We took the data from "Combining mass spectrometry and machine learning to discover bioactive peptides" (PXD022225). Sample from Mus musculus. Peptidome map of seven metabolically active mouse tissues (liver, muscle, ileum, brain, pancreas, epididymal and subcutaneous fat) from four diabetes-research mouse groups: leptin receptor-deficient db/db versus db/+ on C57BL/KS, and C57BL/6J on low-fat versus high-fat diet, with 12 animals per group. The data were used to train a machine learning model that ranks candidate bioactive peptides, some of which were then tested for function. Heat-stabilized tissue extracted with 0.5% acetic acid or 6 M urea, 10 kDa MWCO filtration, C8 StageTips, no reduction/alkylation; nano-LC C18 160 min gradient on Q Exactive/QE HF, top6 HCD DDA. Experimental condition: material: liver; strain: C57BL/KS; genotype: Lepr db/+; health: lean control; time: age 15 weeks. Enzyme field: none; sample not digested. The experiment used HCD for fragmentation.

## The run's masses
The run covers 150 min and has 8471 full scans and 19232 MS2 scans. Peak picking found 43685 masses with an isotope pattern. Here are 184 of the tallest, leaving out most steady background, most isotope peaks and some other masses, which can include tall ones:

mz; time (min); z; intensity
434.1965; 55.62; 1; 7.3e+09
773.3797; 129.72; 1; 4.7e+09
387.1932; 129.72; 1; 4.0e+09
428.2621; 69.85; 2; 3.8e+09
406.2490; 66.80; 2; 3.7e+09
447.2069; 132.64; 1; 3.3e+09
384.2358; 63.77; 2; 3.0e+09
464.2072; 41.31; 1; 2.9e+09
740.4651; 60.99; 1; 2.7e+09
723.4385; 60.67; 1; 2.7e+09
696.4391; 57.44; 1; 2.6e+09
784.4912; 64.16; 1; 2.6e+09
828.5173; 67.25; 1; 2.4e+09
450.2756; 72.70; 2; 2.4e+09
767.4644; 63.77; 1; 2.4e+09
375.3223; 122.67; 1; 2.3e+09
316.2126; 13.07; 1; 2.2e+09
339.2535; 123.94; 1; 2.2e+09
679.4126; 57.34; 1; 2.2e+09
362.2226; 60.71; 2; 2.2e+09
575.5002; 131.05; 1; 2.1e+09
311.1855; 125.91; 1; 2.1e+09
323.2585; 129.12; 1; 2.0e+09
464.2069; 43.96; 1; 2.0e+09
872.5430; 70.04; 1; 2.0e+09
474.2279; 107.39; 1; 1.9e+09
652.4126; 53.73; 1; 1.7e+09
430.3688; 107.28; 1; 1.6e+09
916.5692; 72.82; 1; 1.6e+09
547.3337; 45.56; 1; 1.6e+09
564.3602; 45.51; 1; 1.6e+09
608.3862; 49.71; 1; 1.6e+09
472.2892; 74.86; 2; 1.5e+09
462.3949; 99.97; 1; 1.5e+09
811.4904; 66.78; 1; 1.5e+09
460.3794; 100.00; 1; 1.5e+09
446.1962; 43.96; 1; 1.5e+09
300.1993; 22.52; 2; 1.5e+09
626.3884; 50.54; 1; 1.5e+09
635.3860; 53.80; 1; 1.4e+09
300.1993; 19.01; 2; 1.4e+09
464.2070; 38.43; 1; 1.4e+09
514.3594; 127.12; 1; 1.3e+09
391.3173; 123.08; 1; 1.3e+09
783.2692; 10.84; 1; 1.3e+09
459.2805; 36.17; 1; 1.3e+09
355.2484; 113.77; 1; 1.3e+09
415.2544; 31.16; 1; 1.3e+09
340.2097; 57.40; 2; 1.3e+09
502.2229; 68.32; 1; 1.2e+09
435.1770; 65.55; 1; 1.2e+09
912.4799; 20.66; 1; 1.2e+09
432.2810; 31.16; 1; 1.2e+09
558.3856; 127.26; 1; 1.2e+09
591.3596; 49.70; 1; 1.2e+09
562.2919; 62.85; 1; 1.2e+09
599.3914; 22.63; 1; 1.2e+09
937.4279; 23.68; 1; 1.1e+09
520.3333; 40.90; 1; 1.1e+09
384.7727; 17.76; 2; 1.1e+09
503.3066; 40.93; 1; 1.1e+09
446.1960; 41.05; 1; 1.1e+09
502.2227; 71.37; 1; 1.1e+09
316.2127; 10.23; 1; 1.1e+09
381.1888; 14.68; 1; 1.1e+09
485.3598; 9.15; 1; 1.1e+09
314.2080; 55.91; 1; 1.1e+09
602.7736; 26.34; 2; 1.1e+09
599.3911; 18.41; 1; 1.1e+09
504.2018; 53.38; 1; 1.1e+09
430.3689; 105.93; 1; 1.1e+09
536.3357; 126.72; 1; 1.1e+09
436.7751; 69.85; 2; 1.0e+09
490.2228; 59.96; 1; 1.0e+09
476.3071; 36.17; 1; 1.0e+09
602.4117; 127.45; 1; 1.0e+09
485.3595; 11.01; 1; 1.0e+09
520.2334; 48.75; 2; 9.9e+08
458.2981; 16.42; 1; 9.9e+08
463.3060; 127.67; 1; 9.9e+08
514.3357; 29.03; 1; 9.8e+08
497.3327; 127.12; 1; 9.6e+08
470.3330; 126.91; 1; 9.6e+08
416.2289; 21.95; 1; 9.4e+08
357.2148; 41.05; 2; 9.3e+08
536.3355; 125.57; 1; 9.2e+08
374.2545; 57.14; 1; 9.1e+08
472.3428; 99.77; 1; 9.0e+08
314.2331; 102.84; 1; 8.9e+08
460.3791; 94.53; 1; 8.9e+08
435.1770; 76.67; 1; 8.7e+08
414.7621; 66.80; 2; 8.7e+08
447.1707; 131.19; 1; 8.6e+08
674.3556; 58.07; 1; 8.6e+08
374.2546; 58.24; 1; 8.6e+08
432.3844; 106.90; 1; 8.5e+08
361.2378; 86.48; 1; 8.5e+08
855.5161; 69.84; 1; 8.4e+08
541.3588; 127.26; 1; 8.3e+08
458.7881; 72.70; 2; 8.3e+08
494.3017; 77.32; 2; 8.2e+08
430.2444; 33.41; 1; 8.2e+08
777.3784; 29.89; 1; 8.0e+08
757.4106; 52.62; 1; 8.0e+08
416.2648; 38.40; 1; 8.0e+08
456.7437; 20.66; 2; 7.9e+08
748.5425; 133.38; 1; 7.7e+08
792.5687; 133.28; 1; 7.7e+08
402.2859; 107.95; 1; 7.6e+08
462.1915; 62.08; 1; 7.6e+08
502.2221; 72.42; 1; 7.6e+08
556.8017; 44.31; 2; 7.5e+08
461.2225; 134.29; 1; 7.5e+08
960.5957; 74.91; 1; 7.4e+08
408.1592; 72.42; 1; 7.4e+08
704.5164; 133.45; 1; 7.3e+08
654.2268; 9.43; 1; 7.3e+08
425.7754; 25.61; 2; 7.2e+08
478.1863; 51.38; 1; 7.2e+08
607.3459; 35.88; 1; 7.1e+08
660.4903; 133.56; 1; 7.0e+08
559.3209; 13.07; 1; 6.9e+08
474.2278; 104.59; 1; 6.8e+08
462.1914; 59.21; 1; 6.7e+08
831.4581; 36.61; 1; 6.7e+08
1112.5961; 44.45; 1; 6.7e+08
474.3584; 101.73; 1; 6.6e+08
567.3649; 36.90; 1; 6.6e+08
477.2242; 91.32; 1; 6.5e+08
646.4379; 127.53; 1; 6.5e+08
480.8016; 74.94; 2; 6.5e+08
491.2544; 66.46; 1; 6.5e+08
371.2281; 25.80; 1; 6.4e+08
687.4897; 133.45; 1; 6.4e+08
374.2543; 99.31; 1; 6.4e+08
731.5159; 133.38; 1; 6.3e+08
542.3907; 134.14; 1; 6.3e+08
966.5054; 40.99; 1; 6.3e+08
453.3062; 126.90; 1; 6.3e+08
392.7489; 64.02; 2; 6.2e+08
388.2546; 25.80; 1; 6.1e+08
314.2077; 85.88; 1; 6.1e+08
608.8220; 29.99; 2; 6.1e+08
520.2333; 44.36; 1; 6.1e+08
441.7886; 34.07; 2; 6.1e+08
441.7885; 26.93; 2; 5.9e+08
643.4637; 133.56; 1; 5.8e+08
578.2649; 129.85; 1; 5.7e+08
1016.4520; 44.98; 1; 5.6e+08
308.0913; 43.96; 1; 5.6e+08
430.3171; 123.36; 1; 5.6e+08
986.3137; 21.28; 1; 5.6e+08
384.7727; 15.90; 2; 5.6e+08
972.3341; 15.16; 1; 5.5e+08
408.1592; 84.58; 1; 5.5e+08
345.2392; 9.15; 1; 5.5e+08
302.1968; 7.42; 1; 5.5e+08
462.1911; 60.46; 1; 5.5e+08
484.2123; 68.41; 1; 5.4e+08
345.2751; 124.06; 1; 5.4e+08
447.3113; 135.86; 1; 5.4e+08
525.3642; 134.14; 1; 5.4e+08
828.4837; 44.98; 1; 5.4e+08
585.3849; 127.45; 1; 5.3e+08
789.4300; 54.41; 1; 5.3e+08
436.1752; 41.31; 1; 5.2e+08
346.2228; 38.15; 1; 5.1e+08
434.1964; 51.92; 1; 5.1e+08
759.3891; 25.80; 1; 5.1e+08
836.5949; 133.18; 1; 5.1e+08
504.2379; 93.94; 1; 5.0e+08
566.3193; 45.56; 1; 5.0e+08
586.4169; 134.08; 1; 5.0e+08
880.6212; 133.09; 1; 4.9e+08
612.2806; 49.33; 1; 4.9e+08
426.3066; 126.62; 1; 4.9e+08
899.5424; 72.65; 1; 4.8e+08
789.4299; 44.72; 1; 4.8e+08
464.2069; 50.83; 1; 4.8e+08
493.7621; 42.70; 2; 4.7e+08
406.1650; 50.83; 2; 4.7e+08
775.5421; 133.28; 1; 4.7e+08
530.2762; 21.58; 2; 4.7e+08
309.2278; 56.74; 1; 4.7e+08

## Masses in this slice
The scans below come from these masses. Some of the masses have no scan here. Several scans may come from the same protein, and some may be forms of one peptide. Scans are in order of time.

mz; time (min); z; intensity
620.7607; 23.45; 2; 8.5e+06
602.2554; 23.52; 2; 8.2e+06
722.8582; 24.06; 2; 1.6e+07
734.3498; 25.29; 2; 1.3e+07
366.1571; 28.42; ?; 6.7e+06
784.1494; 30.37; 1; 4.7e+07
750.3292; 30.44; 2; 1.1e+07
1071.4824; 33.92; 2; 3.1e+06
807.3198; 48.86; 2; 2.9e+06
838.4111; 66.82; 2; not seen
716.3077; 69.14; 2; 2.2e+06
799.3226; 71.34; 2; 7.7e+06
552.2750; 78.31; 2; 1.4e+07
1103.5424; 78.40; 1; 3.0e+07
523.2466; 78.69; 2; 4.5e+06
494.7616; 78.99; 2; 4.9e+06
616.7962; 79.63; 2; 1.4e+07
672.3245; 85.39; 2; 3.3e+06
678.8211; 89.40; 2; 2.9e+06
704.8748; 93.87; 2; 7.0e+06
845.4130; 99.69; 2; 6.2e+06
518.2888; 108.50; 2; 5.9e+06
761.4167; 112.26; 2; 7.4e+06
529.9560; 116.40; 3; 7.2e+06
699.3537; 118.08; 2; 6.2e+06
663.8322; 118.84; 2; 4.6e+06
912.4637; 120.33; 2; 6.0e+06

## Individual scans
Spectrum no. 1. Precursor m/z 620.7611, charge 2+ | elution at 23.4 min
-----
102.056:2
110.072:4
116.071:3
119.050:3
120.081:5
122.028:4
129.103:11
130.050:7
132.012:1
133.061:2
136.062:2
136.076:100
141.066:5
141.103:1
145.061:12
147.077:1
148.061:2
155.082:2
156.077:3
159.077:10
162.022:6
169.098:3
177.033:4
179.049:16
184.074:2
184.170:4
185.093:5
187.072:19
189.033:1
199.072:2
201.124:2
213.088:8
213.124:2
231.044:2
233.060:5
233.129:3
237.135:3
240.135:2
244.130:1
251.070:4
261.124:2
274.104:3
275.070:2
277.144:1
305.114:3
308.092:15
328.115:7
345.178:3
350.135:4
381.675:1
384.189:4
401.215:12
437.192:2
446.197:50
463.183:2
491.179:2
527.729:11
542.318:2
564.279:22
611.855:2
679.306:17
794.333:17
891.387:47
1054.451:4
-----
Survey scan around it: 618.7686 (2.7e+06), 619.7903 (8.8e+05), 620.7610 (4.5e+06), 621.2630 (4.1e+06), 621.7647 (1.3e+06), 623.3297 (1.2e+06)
Best match: GEYPDDYPRE (confident)
Protein: Calponin-3 (Cnn3, Q9DAW9)
Peak annotations:
m/z 148.061: y1
m/z 401.215: y3
m/z 564.279: y4
m/z 679.306: y5
m/z 794.333: y6
m/z 891.387: y7
m/z 446.197: y7^2+
m/z 1054.451: y8
m/z 527.729: y8^2+
m/z 187.072: b2
m/z 350.135: b3
m/z 130.050: y1-H2O
m/z 384.189: y3-NH3
m/z 437.192: y7-H2O^2+
m/z 159.077: a2
m/z 185.093: internal PD-CO
m/z 213.088: internal PD
m/z 233.129: internal YP-CO
m/z 261.124: internal YP
m/z 328.115: internal PDD
m/z 491.179: internal YPDD
m/z 102.056: imm(E)
m/z 136.076: imm(Y)

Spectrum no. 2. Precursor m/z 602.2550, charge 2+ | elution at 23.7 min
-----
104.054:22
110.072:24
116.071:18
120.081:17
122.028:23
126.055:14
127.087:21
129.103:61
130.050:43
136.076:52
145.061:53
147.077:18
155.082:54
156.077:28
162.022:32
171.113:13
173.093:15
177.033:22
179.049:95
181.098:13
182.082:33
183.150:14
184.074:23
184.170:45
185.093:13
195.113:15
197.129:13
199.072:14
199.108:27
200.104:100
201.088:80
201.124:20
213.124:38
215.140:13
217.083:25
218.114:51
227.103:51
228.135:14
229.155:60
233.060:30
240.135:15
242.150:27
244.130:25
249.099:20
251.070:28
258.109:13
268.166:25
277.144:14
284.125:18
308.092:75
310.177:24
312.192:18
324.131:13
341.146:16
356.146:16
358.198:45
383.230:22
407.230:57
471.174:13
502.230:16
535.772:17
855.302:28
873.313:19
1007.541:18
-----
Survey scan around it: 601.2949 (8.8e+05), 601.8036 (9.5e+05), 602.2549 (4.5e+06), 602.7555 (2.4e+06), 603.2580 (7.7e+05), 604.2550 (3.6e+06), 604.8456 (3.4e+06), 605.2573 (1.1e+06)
Best match: GPEEDDETIQA (fairly confident)
Protein: Evolutionarily conserved signaling intermediate in Toll pathway, mitochondrial (Ecsit, Q9QZH6)
Peak annotations:
m/z 218.114: y2
m/z 155.082: b2
m/z 284.125: b3
m/z 873.313: b8
m/z 200.104: y2-H2O
m/z 201.088: y2-NH3
m/z 855.302: b8-H2O
m/z 127.087: a2

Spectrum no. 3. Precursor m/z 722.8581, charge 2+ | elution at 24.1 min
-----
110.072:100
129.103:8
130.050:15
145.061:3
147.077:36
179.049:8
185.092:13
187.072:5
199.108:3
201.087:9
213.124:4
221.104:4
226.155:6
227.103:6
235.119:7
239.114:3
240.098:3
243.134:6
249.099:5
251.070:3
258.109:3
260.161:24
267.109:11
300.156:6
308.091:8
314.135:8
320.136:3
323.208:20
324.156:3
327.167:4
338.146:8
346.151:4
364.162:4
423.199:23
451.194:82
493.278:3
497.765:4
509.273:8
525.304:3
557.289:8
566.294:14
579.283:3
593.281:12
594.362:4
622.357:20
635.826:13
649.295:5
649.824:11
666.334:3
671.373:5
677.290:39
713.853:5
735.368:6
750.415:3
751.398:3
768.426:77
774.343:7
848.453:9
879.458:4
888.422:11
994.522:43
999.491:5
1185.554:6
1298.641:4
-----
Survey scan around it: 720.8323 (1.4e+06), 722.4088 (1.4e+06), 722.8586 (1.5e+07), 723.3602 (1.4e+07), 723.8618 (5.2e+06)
Best match: [Acetyl]-AAEHPEPPKGELQ (confident)
Protein: Splicing factor 3B subunit 2 (Sf3b2, Q3UJB0)
Peak annotations:
m/z 147.077: y1
m/z 260.161: y2
m/z 671.373: y6
m/z 768.426: y7
m/z 994.522: y9
m/z 497.765: y9^2+
m/z 566.294: y10^2+
m/z 666.334: y12^2+
m/z 185.092: b2
m/z 314.135: b3
m/z 451.194: b4
m/z 677.290: b6
m/z 774.343: b7
m/z 999.491: b9
m/z 1185.554: b11
m/z 593.281: b11^2+
m/z 1298.641: b12
m/z 649.824: b12^2+
m/z 130.050: y1-NH3
m/z 243.134: y2-NH3
m/z 557.289: y5-NH3
m/z 750.415: y7-H2O
m/z 751.398: y7-NH3
m/z 879.458: y8-H2O
m/z 423.199: a4
m/z 649.295: a6
m/z 713.853: precursor-H2O^2+
m/z 187.072: internal GE
m/z 199.108: internal PE-CO
m/z 201.087: internal AE
m/z 226.155: internal PK
m/z 227.103: internal PE
m/z 235.119: internal HP
m/z 239.114: internal EH-CO
m/z 249.099: internal EH-H2O
m/z 267.109: internal EH
m/z 300.156: internal GEL
m/z 320.136: internal AEH-H2O
m/z 323.208: internal PPK
m/z 324.156: internal PEP
m/z 338.146: internal AEH
m/z 346.151: internal EHP-H2O
m/z 364.162: internal EHP
m/z 509.273: internal PPKGE
m/z 525.304: internal PKGEL
m/z 622.357: internal PPKGEL
m/z 110.072: imm(H)

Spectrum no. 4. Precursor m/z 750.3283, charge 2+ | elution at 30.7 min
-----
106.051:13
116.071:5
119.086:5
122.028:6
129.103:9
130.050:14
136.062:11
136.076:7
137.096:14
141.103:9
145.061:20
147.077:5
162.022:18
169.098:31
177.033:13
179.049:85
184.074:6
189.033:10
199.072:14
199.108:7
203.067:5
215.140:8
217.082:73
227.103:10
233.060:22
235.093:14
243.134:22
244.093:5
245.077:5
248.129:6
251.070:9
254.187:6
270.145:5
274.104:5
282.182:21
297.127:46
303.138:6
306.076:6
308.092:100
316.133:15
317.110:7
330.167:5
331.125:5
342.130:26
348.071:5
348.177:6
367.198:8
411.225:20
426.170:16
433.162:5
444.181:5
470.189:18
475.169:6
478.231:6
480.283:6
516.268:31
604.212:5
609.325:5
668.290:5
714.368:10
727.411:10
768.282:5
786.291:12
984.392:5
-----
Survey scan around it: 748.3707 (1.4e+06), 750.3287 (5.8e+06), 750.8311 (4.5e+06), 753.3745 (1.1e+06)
Best match: DSNPEDQPTPAIES (confident)
Protein: Apolipoprotein C-III (Apoc3, P33622)
Peak annotations:
m/z 106.051: y1
m/z 235.093: y2
m/z 348.177: y3
m/z 516.268: y5
m/z 714.368: y7
m/z 203.067: b2
m/z 317.110: b3
m/z 786.291: b7
m/z 984.392: b9
m/z 217.082: y2-H2O
m/z 330.167: y3-H2O
m/z 768.282: b7-H2O
m/z 270.145: internal TPA
m/z 282.182: internal PAI
m/z 342.130: internal PED
m/z 367.198: internal PTPA
m/z 411.225: internal PAIE
m/z 470.189: internal PEDQ
m/z 480.283: internal PTPAI
m/z 609.325: internal PTPAIE
m/z 668.290: internal PEDQPT

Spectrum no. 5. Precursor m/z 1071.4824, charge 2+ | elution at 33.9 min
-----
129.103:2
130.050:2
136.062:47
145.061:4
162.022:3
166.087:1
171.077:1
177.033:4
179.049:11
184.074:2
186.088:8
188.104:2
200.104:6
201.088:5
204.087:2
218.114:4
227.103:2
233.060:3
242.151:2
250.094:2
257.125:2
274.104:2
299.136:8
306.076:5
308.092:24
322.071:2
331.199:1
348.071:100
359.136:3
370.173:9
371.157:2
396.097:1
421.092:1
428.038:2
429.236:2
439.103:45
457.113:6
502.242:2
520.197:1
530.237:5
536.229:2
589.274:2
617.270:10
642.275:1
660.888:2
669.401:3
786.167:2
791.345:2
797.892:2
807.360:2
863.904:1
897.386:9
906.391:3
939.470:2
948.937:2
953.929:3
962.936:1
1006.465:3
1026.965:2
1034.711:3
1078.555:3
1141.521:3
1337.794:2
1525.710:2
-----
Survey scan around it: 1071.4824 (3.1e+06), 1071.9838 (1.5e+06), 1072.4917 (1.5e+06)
Best match: [Gln->pyro-Glu]-QSPPHSPPKGPEEDDETIQA (fairly confident)
Protein: Evolutionarily conserved signaling intermediate in Toll pathway, mitochondrial (Ecsit, Q9QZH6)
Peak annotations:
m/z 218.114: y2
m/z 331.199: y3
m/z 791.345: y7
m/z 1525.710: y14
m/z 530.237: b5
m/z 617.270: b6
m/z 939.470: b9
m/z 906.391: b17^2+
m/z 962.936: b18^2+
m/z 1026.965: b19^2+
m/z 200.104: y2-H2O
m/z 201.088: y2-NH3
m/z 897.386: b17-H2O^2+
m/z 953.929: b18-H2O^2+
m/z 171.077: a2
m/z 502.242: a5
m/z 589.274: a6

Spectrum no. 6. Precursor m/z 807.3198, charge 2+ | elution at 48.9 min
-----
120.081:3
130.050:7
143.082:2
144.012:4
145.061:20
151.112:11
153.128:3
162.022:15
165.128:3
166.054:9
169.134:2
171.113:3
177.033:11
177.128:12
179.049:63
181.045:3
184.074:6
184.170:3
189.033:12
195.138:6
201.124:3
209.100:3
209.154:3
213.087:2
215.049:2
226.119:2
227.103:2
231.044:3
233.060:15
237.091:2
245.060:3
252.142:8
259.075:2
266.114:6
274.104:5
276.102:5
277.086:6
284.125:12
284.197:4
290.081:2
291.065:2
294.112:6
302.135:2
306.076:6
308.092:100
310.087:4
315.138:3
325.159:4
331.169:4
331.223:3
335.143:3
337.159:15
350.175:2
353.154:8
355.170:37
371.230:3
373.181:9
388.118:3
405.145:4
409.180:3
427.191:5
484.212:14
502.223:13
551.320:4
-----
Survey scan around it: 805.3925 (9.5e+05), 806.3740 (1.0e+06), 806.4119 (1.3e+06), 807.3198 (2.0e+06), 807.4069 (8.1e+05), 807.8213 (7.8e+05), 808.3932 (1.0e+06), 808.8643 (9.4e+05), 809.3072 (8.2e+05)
Best match: [Acetyl]-ASTADGDMGETLEQM[Oxidation] (tentative)
Protein: Lysophospholipid acyltransferase 5 (Lpcat3, Q91V01), if the peptide is right
Peak annotations:
m/z 166.054: y1
m/z 294.112: y2
m/z 302.135: b3
m/z 276.102: y2-H2O
m/z 277.086: y2-NH3
m/z 405.145: y3-H2O
m/z 284.125: b3-H2O

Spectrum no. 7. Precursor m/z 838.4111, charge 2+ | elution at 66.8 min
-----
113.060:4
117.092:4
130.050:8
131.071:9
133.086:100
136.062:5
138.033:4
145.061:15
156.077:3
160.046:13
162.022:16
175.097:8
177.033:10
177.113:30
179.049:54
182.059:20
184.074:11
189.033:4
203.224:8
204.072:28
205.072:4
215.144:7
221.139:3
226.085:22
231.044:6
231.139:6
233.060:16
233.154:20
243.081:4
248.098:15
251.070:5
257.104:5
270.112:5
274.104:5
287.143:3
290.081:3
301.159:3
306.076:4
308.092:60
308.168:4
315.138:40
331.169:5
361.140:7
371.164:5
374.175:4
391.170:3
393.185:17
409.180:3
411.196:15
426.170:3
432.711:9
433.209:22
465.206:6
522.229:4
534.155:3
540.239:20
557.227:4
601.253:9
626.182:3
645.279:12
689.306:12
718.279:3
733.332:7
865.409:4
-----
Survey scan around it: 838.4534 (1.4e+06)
Best match: unidentified

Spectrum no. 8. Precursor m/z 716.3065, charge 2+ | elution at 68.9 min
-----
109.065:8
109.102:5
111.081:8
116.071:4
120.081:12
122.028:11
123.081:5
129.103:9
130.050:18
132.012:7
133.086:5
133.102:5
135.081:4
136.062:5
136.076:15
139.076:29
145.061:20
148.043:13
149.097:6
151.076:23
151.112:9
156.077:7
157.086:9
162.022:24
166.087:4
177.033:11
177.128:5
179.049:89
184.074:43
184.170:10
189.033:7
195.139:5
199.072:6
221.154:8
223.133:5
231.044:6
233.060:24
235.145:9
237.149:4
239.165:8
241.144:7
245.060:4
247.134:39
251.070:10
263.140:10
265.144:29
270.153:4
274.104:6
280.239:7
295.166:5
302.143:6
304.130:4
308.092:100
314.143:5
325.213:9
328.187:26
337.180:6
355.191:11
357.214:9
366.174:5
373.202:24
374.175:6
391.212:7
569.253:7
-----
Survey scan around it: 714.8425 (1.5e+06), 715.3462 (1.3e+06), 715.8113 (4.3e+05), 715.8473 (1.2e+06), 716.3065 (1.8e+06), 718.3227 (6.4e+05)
Best match: unassigned

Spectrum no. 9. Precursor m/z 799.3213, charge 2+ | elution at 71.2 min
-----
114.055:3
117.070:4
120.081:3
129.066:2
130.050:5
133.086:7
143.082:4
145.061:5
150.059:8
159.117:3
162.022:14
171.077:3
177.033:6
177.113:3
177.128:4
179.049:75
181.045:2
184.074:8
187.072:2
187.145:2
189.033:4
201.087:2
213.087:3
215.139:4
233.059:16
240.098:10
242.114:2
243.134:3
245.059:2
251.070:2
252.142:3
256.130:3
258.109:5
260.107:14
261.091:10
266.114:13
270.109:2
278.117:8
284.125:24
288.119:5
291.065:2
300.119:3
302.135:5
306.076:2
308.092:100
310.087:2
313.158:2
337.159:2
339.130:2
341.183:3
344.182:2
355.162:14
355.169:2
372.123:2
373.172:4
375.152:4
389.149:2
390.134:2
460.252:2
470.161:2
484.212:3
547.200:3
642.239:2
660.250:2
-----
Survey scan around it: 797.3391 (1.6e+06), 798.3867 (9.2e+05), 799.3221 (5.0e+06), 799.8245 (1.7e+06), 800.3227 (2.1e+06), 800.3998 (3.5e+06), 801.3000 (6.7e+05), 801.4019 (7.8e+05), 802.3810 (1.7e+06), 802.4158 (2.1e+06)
Best match: [Acetyl]-ASTADGDMGETLEQM (confident)
Protein: Lysophospholipid acyltransferase 5 (Lpcat3, Q91V01)
Peak annotations:
m/z 150.059: y1
m/z 278.117: y2
m/z 114.055: b1
m/z 201.087: b2
m/z 302.135: b3
m/z 373.172: b4
m/z 660.250: b7
m/z 260.107: y2-H2O
m/z 261.091: y2-NH3
m/z 389.149: y3-H2O
m/z 390.134: y3-NH3
m/z 284.125: b3-H2O
m/z 355.162: b4-H2O
m/z 642.239: b7-H2O

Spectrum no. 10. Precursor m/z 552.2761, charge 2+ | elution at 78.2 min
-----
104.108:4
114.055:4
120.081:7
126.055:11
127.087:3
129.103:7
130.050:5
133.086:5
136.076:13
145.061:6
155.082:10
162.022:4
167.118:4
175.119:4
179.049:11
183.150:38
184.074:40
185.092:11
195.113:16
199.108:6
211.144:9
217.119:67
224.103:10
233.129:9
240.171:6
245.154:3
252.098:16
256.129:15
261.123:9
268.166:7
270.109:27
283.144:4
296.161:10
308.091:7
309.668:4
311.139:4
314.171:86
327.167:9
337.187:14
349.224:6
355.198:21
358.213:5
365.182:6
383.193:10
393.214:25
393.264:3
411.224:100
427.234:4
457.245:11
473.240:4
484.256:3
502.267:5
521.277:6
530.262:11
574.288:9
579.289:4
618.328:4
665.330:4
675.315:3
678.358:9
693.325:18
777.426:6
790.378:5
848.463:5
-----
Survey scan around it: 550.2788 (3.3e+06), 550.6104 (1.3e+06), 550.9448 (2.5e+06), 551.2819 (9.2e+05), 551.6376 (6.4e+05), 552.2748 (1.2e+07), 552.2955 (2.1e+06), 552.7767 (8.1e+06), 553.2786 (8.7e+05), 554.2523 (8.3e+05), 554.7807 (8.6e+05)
Best match: DGPIFYPPPT (confident)
Protein: Ribonuclease T2-B (Rnaset2b, C0HKG6)
Peak annotations:
m/z 217.119: y2
m/z 314.171: y3
m/z 411.224: y4
m/z 574.288: y5
m/z 270.109: b3
m/z 383.193: b4
m/z 530.262: b5
m/z 693.325: b6
m/z 790.378: b7
m/z 199.108: y2-H2O
m/z 296.161: y3-H2O
m/z 393.214: y4-H2O
m/z 252.098: b3-H2O
m/z 365.182: b4-H2O
m/z 675.315: b6-H2O
m/z 145.061: a2
m/z 355.198: a4
m/z 502.267: a5
m/z 665.330: a6
m/z 127.087: internal GP-CO
m/z 155.082: internal GP
m/z 167.118: internal PP-CO
m/z 183.150: internal PI-CO
m/z 195.113: internal PP
m/z 211.144: internal PI
m/z 233.129: internal YP-CO
m/z 261.123: internal YP
m/z 268.166: internal GPI
m/z 283.144: internal FY-CO
m/z 311.139: internal FY
m/z 358.213: internal PIF
m/z 521.277: internal PIFY
m/z 618.328: internal PIFYP
m/z 120.081: imm(F)
m/z 136.076: imm(Y)

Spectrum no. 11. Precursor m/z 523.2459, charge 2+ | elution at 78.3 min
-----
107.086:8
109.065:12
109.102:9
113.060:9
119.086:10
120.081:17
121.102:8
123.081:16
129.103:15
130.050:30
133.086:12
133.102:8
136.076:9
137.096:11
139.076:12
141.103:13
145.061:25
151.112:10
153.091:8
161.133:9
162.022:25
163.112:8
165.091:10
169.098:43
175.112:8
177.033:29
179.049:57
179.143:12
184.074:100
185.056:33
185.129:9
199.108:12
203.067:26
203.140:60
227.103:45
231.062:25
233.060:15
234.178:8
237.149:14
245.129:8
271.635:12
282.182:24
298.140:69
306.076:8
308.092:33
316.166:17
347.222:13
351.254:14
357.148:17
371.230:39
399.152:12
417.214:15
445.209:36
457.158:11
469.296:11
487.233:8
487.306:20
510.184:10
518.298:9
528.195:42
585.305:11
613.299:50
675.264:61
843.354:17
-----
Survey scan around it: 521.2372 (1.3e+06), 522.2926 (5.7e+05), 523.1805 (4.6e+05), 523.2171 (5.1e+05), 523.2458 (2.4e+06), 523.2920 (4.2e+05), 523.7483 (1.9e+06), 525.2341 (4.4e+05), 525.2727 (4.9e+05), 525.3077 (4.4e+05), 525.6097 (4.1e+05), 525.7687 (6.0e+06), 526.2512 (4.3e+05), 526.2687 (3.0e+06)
Best match: DDPEAFPALA (confident)
Protein: SERPINE1 mRNA-binding protein 1 (Serbp1, Q9CY58)
Peak annotations:
m/z 203.140: y2
m/z 371.230: y4
m/z 518.298: y5
m/z 231.062: b2
m/z 457.158: b4
m/z 528.195: b5
m/z 675.264: b6
m/z 843.354: b8
m/z 185.129: y2-H2O
m/z 510.184: b5-H2O
m/z 203.067: a2
m/z 282.182: internal PAL
m/z 298.140: internal PEA
m/z 316.166: internal AFP
m/z 445.209: internal PEAF
m/z 613.299: internal PEAFPA
m/z 120.081: imm(F)

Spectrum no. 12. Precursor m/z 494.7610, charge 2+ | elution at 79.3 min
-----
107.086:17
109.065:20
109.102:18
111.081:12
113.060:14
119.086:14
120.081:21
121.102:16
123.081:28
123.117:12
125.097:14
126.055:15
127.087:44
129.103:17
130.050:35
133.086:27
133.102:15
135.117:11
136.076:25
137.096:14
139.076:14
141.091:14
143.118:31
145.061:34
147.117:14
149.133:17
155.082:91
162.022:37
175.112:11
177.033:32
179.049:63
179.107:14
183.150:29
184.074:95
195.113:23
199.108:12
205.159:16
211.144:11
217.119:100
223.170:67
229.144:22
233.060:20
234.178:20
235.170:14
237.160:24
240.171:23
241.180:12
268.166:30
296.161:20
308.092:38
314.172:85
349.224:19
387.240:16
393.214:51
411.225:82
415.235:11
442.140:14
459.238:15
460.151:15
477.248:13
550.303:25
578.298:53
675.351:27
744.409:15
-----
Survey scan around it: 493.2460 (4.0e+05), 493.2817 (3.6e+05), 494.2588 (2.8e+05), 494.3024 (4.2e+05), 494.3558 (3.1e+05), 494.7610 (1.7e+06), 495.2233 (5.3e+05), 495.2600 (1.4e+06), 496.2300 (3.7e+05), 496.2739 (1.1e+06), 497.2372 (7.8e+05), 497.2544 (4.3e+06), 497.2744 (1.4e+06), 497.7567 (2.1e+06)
Relative to scan 10, this peptide measures about 115.03 Da lighter. The peaks in common include scan 10's y2, y3 and y4. Shifted by that mass: that scan's b3 to 155.082 (b2 here), b4 to 268.166 (b3 here), b5 to 415.235 (b4 here), b6 to 578.298 (b5 here), b7 to 675.351 (b6 here).
Best match: GPIFYPPPT (confident)
Protein: Ribonuclease T2-B (Rnaset2b, C0HKG6)
Peak annotations:
m/z 217.119: y2
m/z 314.172: y3
m/z 411.225: y4
m/z 155.082: b2
m/z 268.166: b3
m/z 415.235: b4
m/z 578.298: b5
m/z 675.351: b6
m/z 199.108: y2-H2O
m/z 296.161: y3-H2O
m/z 393.214: y4-H2O
m/z 127.087: a2
m/z 240.171: a3
m/z 387.240: a4
m/z 550.303: a5
m/z 120.081: imm(F)
m/z 136.076: imm(Y)

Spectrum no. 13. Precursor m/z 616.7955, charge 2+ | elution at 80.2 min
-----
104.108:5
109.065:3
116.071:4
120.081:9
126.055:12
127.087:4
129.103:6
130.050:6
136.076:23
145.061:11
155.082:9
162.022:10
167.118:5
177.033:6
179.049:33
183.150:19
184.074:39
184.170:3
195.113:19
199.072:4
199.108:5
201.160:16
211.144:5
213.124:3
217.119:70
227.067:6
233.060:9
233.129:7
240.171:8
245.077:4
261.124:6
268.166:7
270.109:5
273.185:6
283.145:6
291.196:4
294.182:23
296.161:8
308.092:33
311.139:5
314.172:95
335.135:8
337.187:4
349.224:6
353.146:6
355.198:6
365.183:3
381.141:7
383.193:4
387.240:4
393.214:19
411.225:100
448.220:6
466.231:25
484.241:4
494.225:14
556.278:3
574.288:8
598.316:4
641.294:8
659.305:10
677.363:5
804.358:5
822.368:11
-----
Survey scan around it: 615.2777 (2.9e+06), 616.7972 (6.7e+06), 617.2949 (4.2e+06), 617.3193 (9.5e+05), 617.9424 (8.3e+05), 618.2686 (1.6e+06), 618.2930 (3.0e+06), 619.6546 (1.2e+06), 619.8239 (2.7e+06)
Against scan 10, this peptide measures about 129.04 Da heavier. Shared peaks include scan 10's y2, y3, y4 and y5. Shifted by that mass: that scan's b5 to 659.305 (b6 here), b6 to 822.368 (b7 here).
Best match: EDGPIFYPPPT (confident)
Protein: Ribonuclease T2-B (Rnaset2b, C0HKG6)
Peak annotations:
m/z 217.119: y2
m/z 314.172: y3
m/z 411.225: y4
m/z 574.288: y5
m/z 245.077: b2
m/z 659.305: b6
m/z 822.368: b7
m/z 199.108: y2-H2O
m/z 296.161: y3-H2O
m/z 393.214: y4-H2O
m/z 556.278: y5-H2O
m/z 227.067: b2-H2O
m/z 381.141: b4-H2O
m/z 494.225: b5-H2O
m/z 641.294: b6-H2O
m/z 804.358: b7-H2O
m/z 127.087: internal GP-CO
m/z 155.082: internal GP
m/z 167.118: internal PP-CO
m/z 183.150: internal PI-CO
m/z 195.113: internal PP
m/z 211.144: internal PI
m/z 233.129: internal YP-CO
m/z 261.124: internal YP
m/z 268.166: internal GPI
m/z 270.109: internal DGP
m/z 283.145: internal FY-CO
m/z 311.139: internal FY
m/z 383.193: internal DGPI
m/z 120.081: imm(F)
m/z 136.076: imm(Y)

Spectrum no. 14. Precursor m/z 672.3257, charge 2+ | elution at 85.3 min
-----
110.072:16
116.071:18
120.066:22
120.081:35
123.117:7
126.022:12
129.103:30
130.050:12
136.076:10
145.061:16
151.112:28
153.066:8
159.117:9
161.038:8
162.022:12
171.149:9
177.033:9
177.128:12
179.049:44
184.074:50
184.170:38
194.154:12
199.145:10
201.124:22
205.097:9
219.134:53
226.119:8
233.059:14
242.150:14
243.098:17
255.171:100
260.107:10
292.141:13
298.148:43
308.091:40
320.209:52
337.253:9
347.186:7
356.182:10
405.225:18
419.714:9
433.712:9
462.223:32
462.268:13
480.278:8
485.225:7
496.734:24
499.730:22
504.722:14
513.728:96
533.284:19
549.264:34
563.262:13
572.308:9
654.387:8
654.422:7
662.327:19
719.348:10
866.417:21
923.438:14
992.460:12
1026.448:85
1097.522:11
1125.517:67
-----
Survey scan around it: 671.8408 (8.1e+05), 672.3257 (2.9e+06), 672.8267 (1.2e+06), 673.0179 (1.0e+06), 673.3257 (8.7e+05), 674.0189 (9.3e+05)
Best match: PGHLQEGFGCVVT (confident)
Protein: SERPINE1 mRNA-binding protein 1 (Serbp1, Q9CY58)
Peak annotations:
m/z 120.066: y1
m/z 219.134: y2
m/z 292.141: b3
m/z 405.225: b4
m/z 533.284: b5
m/z 662.327: b6
m/z 719.348: b7
m/z 866.417: b8
m/z 433.712: b8^2+
m/z 923.438: b9
m/z 462.223: b9^2+
m/z 1026.448: b10
m/z 513.728: b10^2+
m/z 1125.517: b11
m/z 563.262: b11^2+
m/z 201.124: y2-H2O
m/z 504.722: b10-H2O^2+
m/z 1097.522: a11
m/z 161.038: internal GC
m/z 171.149: internal VV-CO
m/z 199.145: internal VV
m/z 205.097: internal GF
m/z 242.150: internal LQ
m/z 260.107: internal GCV
m/z 110.072: imm(H)
m/z 120.081: imm(F)

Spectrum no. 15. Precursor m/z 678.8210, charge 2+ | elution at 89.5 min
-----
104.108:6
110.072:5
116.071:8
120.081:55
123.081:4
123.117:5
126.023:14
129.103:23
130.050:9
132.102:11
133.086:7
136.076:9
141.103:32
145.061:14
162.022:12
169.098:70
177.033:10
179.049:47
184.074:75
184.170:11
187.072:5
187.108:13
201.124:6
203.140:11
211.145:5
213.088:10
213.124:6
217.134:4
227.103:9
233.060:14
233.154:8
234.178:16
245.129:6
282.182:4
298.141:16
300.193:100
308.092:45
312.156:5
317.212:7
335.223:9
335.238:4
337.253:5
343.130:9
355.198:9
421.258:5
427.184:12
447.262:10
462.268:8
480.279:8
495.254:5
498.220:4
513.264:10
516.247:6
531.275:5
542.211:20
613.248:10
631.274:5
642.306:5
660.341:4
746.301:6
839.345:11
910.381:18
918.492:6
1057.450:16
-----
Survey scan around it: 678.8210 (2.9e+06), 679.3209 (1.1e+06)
Best match: APDVDDPEAFPAL (confident)
Protein: SERPINE1 mRNA-binding protein 1 (Serbp1, Q9CY58)
Peak annotations:
m/z 132.102: y1
m/z 203.140: y2
m/z 300.193: y3
m/z 447.262: y4
m/z 169.098: b2
m/z 498.220: b5
m/z 613.248: b6
m/z 839.345: b8
m/z 910.381: b9
m/z 1057.450: b10
m/z 282.182: y3-H2O
m/z 141.103: a2
m/z 298.141: internal PEA
m/z 312.156: internal PDV
m/z 427.184: internal PDVD
m/z 542.211: internal PDVDD
m/z 120.081: imm(F)

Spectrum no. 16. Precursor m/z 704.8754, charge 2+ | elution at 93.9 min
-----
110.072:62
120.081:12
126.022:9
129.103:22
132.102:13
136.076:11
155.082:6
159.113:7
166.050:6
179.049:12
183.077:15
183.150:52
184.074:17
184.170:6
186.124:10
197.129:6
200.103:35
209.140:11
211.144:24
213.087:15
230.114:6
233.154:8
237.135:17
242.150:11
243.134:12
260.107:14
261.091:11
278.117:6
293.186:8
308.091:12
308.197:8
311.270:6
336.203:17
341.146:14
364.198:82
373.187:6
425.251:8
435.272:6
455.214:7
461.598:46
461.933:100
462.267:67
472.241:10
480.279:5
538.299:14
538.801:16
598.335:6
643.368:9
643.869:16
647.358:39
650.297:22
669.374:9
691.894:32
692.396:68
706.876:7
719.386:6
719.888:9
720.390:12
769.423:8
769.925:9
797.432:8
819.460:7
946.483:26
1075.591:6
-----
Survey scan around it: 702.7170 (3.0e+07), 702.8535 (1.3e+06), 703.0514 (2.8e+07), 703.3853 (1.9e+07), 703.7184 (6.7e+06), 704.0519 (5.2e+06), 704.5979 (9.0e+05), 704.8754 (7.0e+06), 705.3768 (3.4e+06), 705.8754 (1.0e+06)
Best match: [Acetyl]-ALHVPKAPGFAQM (fairly confident)
Protein: T-complex protein 1 subunit theta (Cct8, P42932)
Peak annotations:
m/z 278.117: y2
m/z 650.297: y6
m/z 946.483: y9
m/z 364.198: b3
m/z 260.107: y2-H2O
m/z 261.091: y2-NH3
m/z 336.203: a3
m/z 373.187: internal APGF
m/z 598.335: internal PKAPGF
m/z 110.072: imm(H)
m/z 120.081: imm(F)

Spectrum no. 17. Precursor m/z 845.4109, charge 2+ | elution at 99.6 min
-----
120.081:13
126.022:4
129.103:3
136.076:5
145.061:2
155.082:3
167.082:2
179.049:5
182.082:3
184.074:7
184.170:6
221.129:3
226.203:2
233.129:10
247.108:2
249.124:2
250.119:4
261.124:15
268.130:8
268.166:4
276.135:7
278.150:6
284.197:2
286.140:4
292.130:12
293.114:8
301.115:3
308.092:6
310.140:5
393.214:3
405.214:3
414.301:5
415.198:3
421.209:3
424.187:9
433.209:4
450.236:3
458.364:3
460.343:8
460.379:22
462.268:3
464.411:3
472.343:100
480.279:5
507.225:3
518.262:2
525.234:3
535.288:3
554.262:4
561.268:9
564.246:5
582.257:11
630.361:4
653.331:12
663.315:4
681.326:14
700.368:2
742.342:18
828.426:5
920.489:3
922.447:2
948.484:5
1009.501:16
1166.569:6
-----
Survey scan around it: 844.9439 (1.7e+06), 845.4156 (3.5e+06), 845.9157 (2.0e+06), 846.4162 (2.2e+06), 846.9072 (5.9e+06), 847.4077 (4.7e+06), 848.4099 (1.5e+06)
Best match: PYYTGVPGLPSTFQY (confident)
Protein: Ubiquitin-associated protein 2-like (Ubap2l, Q80X50)
Peak annotations:
m/z 182.082: y1
m/z 310.140: y2
m/z 742.342: y6
m/z 1009.501: y9
m/z 261.124: b2
m/z 424.187: b3
m/z 525.234: b4
m/z 582.257: b5
m/z 681.326: b6
m/z 948.484: b9
m/z 292.130: y2-H2O
m/z 293.114: y2-NH3
m/z 507.225: b4-H2O
m/z 564.246: b5-H2O
m/z 663.315: b6-H2O
m/z 233.129: a2
m/z 554.262: a5
m/z 653.331: a6
m/z 920.489: a9
m/z 268.130: internal PST-H2O
m/z 268.166: internal PGL
m/z 286.140: internal PST
m/z 421.209: internal YTGV
m/z 433.209: internal PSTF
m/z 561.268: internal PSTFQ
m/z 120.081: imm(F)
m/z 136.076: imm(Y)

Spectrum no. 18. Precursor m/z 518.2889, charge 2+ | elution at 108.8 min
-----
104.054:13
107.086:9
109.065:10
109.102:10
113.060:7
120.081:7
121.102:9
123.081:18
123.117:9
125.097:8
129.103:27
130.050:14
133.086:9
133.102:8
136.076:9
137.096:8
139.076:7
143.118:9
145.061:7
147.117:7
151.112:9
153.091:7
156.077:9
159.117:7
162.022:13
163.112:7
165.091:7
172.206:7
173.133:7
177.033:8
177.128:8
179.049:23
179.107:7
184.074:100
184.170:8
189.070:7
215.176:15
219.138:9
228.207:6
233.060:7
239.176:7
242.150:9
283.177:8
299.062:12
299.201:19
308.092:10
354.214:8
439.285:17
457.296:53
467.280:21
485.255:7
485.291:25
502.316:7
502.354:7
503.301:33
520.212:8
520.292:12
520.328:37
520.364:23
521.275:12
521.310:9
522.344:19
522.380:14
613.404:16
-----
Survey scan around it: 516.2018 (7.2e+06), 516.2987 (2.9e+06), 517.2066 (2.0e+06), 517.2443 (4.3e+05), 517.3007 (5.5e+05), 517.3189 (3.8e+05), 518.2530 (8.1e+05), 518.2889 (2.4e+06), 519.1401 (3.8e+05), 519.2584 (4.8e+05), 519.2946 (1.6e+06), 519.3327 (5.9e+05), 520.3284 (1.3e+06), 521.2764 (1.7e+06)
Best match: no peptide assigned

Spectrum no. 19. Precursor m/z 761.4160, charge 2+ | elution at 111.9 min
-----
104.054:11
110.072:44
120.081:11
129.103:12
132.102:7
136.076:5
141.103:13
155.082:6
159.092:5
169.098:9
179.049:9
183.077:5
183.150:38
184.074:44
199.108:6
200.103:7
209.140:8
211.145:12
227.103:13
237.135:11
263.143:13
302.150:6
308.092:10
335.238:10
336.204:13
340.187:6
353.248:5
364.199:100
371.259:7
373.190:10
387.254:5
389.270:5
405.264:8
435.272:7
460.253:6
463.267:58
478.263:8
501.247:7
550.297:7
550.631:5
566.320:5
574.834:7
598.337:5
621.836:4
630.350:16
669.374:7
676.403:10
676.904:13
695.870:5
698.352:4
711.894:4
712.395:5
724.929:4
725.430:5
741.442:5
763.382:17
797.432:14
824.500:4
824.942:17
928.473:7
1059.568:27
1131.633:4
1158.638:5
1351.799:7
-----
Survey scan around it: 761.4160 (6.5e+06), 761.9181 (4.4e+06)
Against scan 16, this peptide measures about 113.08 Da heavier. The peaks in common include scan 16's b3. Moved by the same mass: that scan's y6 to 763.382 (y7 here), y9 to 1059.568 (y10 here).
Best match: [Acetyl]-ALHVPKAPGFAQML (fairly confident)
Protein: T-complex protein 1 subunit theta (Cct8, P42932)
Peak annotations:
m/z 132.102: y1
m/z 263.143: y2
m/z 763.382: y7
m/z 1059.568: y10
m/z 1158.638: y11
m/z 364.199: b3
m/z 463.267: b4
m/z 1131.633: b11
m/z 566.320: b11^2+
m/z 630.350: b12^2+
m/z 695.870: b13^2+
m/z 373.190: y3-H2O
m/z 741.442: b7-H2O
m/z 621.836: b12-NH3^2+
m/z 336.204: a3
m/z 435.272: a4
m/z 141.103: internal AP-CO
m/z 155.082: internal PG
m/z 169.098: internal AP
m/z 200.103: internal AQ
m/z 209.140: internal HV-CO
m/z 237.135: internal HV
m/z 302.150: internal PGF
m/z 501.247: internal PGFAQ
m/z 598.337: internal PKAPGF
m/z 104.054: imm(M)
m/z 110.072: imm(H)
m/z 120.081: imm(F)

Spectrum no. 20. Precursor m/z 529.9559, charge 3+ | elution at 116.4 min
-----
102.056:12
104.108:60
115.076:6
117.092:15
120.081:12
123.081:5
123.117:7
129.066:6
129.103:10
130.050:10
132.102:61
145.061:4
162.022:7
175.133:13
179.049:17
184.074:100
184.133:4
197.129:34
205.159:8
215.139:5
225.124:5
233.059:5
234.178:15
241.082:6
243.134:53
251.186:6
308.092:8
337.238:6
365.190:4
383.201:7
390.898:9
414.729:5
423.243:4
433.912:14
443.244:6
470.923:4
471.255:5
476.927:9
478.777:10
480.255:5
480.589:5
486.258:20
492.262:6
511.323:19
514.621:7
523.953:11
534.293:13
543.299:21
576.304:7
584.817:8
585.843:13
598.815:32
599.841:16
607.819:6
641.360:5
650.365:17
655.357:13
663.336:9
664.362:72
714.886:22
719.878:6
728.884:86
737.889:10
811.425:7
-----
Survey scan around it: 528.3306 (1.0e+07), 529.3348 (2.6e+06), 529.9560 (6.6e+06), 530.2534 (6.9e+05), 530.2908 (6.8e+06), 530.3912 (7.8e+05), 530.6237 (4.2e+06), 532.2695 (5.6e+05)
Best match: [Acetyl]-AASRRLMKELEEI (fairly confident)
Protein: Ubiquitin-conjugating enzyme E2 L3 (Ube2l3, P68037)
Peak annotations:
m/z 132.102: y1
m/z 414.729: b7^2+
m/z 478.777: b8^2+
m/z 543.299: b9^2+
m/z 599.841: b10^2+
m/z 664.362: b11^2+
m/z 728.884: b12^2+
m/z 243.134: y2-H2O
m/z 650.365: y10-NH3^2+
m/z 811.425: b7-NH3
m/z 534.293: b9-H2O^2+
m/z 655.357: b11-H2O^2+
m/z 719.878: b12-H2O^2+
m/z 523.953: precursor-H2O^3+
m/z 102.056: imm(E)

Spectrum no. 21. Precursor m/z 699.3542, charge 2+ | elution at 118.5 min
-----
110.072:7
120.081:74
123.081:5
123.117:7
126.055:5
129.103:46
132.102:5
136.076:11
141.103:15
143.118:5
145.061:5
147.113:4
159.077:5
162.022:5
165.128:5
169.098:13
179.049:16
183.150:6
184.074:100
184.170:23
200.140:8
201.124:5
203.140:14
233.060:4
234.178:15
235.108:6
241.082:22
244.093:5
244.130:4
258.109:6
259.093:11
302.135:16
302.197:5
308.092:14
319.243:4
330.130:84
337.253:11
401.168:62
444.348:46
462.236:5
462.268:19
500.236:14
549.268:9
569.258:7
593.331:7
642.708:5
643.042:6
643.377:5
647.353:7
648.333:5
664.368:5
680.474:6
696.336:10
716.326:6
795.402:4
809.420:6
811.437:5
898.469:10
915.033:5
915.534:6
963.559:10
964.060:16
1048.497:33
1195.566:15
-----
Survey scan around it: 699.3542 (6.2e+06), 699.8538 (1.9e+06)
Best match: [Acetyl]-TDAAVSFAKDFLA (confident)
Protein: ADP/ATP translocase 2 (Slc25a5, P51881)
Peak annotations:
m/z 203.140: y2
m/z 593.331: y5
m/z 664.368: y6
m/z 811.437: y7
m/z 898.469: y8
m/z 259.093: b2
m/z 330.130: b3
m/z 401.168: b4
m/z 500.236: b5
m/z 1048.497: b10
m/z 1195.566: b11
m/z 241.082: b2-H2O
m/z 569.258: b6-H2O
m/z 716.326: b7-H2O
m/z 302.135: a3
m/z 200.140: internal AK
m/z 235.108: internal SF
m/z 244.130: internal KD
m/z 258.109: internal DAA
m/z 462.236: internal FAKD
m/z 120.081: imm(F)

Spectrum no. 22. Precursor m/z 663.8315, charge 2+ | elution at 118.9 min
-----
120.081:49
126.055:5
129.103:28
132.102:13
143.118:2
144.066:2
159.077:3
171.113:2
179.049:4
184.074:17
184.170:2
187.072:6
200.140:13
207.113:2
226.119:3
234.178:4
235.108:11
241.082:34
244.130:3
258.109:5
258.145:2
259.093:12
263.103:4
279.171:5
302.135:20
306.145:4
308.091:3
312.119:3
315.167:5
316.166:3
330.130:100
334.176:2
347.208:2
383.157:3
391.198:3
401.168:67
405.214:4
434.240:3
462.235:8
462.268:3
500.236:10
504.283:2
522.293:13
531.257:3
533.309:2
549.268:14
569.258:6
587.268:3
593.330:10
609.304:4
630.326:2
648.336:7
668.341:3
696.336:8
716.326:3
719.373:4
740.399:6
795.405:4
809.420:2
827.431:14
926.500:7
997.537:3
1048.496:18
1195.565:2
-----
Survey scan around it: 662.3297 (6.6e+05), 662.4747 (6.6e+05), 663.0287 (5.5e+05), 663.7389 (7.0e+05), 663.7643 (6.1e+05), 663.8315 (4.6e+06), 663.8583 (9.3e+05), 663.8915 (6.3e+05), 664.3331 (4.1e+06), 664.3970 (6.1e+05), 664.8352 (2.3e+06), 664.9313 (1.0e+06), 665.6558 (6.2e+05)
Against scan 21, this peptide measures about 71.05 Da lighter. The peaks in common include scan 21's b2, b3, b4, b5, b10 and b11. Shifted by that mass: that scan's y5 to 522.293 (y4 here), y6 to 593.330 (y5 here), y7 to 740.399 (y6 here), y8 to 827.431 (y7 here).
Best match: [Acetyl]-TDAAVSFAKDFL (confident)
Protein: ADP/ATP translocase 2 (Slc25a5, P51881)
Peak annotations:
m/z 132.102: y1
m/z 279.171: y2
m/z 522.293: y4
m/z 593.330: y5
m/z 740.399: y6
m/z 827.431: y7
m/z 926.500: y8
m/z 997.537: y9
m/z 144.066: b1
m/z 259.093: b2
m/z 330.130: b3
m/z 401.168: b4
m/z 500.236: b5
m/z 587.268: b6
m/z 1048.496: b10
m/z 1195.565: b11
m/z 504.283: y4-H2O
m/z 809.420: y7-H2O
m/z 405.214: y7-H2O^2+
m/z 241.082: b2-H2O
m/z 312.119: b3-H2O
m/z 383.157: b4-H2O
m/z 569.258: b6-H2O
m/z 716.326: b7-H2O
m/z 302.135: a3
m/z 143.118: internal AV-CO
m/z 159.077: internal DA-CO
m/z 171.113: internal AV
m/z 187.072: internal DA
m/z 200.140: internal AK
m/z 207.113: internal SF-CO
m/z 235.108: internal SF
m/z 244.130: internal KD
m/z 258.109: internal DAA
m/z 258.145: internal AVS
m/z 263.103: internal DF
m/z 306.145: internal SFA
m/z 315.167: internal AKD
m/z 316.166: internal VSF-H2O
m/z 334.176: internal VSF
m/z 347.208: internal FAK
m/z 391.198: internal KDF
m/z 434.240: internal SFAK
m/z 462.235: internal FAKD
m/z 120.081: imm(F)

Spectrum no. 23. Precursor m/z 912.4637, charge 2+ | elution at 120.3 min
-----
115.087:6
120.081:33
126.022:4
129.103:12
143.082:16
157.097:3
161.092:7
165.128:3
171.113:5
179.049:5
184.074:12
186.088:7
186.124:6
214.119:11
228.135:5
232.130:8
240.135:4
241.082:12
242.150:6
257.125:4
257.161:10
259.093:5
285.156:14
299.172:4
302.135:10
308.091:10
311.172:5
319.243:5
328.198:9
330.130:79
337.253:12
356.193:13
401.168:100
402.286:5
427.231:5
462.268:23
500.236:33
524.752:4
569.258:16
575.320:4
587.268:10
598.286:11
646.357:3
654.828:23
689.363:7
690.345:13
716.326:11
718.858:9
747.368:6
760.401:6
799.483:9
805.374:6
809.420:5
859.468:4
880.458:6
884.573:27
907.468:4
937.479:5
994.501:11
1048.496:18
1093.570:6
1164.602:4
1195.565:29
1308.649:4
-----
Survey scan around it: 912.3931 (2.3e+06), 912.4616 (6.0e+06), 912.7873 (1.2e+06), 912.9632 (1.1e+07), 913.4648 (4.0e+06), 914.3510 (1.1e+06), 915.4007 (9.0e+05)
Against scan 21, this peptide measures about 426.22 Da heavier. The peaks in common include that scan's b2, b3, b4, b5, b10 and b11.
Best match: [Acetyl]-TDAAVSFAKDFLAGGVAAA (confident)
Protein: ADP/ATP translocase 2 (Slc25a5, P51881)
Peak annotations:
m/z 161.092: y2
m/z 232.130: y3
m/z 259.093: b2
m/z 330.130: b3
m/z 401.168: b4
m/z 500.236: b5
m/z 587.268: b6
m/z 805.374: b8
m/z 1048.496: b10
m/z 524.752: b10^2+
m/z 1195.565: b11
m/z 598.286: b11^2+
m/z 1308.649: b12
m/z 654.828: b12^2+
m/z 690.345: b13^2+
m/z 718.858: b14^2+
m/z 747.368: b15^2+
m/z 143.082: y2-H2O
m/z 214.119: y3-H2O
m/z 241.082: b2-H2O
m/z 569.258: b6-H2O
m/z 716.326: b7-H2O
m/z 302.135: a3
m/z 129.103: internal GV-CO
m/z 157.097: internal GV
m/z 171.113: internal AV
m/z 186.088: internal AGG
m/z 228.135: internal GVA
m/z 242.150: internal AAV
m/z 285.156: internal AGGV
m/z 299.172: internal LAGG
m/z 120.081: imm(F)

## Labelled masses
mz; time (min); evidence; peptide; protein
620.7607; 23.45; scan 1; GEYPDDYPRE; Cnn3
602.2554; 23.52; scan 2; GPEEDDETIQA; Ecsit
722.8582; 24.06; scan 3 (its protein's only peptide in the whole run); [Acetyl]-AAEHPEPPKGELQ; Sf3b2 (rests on one peptide)
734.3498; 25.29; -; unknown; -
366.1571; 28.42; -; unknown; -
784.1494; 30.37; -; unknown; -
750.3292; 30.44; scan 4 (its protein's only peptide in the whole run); DSNPEDQPTPAIES; Apoc3 (rests on one peptide)
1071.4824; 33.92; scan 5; [Gln->pyro-Glu]-QSPPHSPPKGPEEDDETIQA; Ecsit
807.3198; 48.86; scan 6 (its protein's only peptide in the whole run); [Acetyl]-ASTADGDMGETLEQM[Oxidation] (uncertain); Lpcat3, if the peptide is right (rests on one peptide)
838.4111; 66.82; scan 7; unknown; -
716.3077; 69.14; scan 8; unknown; -
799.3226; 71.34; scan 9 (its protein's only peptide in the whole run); [Acetyl]-ASTADGDMGETLEQM; Lpcat3 (rests on one peptide)
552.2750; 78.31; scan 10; DGPIFYPPPT; Rnaset2b
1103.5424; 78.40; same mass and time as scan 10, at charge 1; DGPIFYPPPT; Rnaset2b
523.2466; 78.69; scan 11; DDPEAFPALA; Serbp1
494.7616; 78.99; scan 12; GPIFYPPPT; Rnaset2b
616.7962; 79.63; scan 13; EDGPIFYPPPT; Rnaset2b
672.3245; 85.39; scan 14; PGHLQEGFGCVVT; Serbp1
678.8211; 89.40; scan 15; APDVDDPEAFPAL; Serbp1
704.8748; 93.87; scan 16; [Acetyl]-ALHVPKAPGFAQM; Cct8
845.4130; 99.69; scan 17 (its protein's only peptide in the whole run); PYYTGVPGLPSTFQY; Ubap2l (rests on one peptide)
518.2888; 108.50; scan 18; unknown; -
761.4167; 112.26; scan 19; [Acetyl]-ALHVPKAPGFAQML; Cct8
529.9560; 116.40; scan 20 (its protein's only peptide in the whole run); [Acetyl]-AASRRLMKELEEI; Ube2l3 (rests on one peptide)
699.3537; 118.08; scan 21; [Acetyl]-TDAAVSFAKDFLA; Slc25a5
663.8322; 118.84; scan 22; [Acetyl]-TDAAVSFAKDFL; Slc25a5
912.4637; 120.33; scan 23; [Acetyl]-TDAAVSFAKDFLAGGVAAA; Slc25a5

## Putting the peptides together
- Scans 2 and 5: 2 peptides of Evolutionarily conserved signaling intermediate in Toll pathway, mitochondrial (Ecsit, Q9QZH6). These scans cover residues 409-428 of its 435 residues.
- Scans 10, 12 and 13: 3 peptides of Ribonuclease T2-B (Rnaset2b, C0HKG6). These scans cover residues 245-255 of its 259 residues.
- Scans 11, 14 and 15: 3 peptides of SERPINE1 mRNA-binding protein 1 (Serbp1, Q9CY58). These scans cover residues 2-14 and 394-407 of its 407 residues.
- Scans 16 and 19: 2 peptides of T-complex protein 1 subunit theta (Cct8, P42932). These scans cover residues 2-15 of its 548 residues.
- Scans 21, 22 and 23: 3 peptides of ADP/ATP translocase 2 (Slc25a5, P51881). These scans cover residues 2-20 of its 298 residues.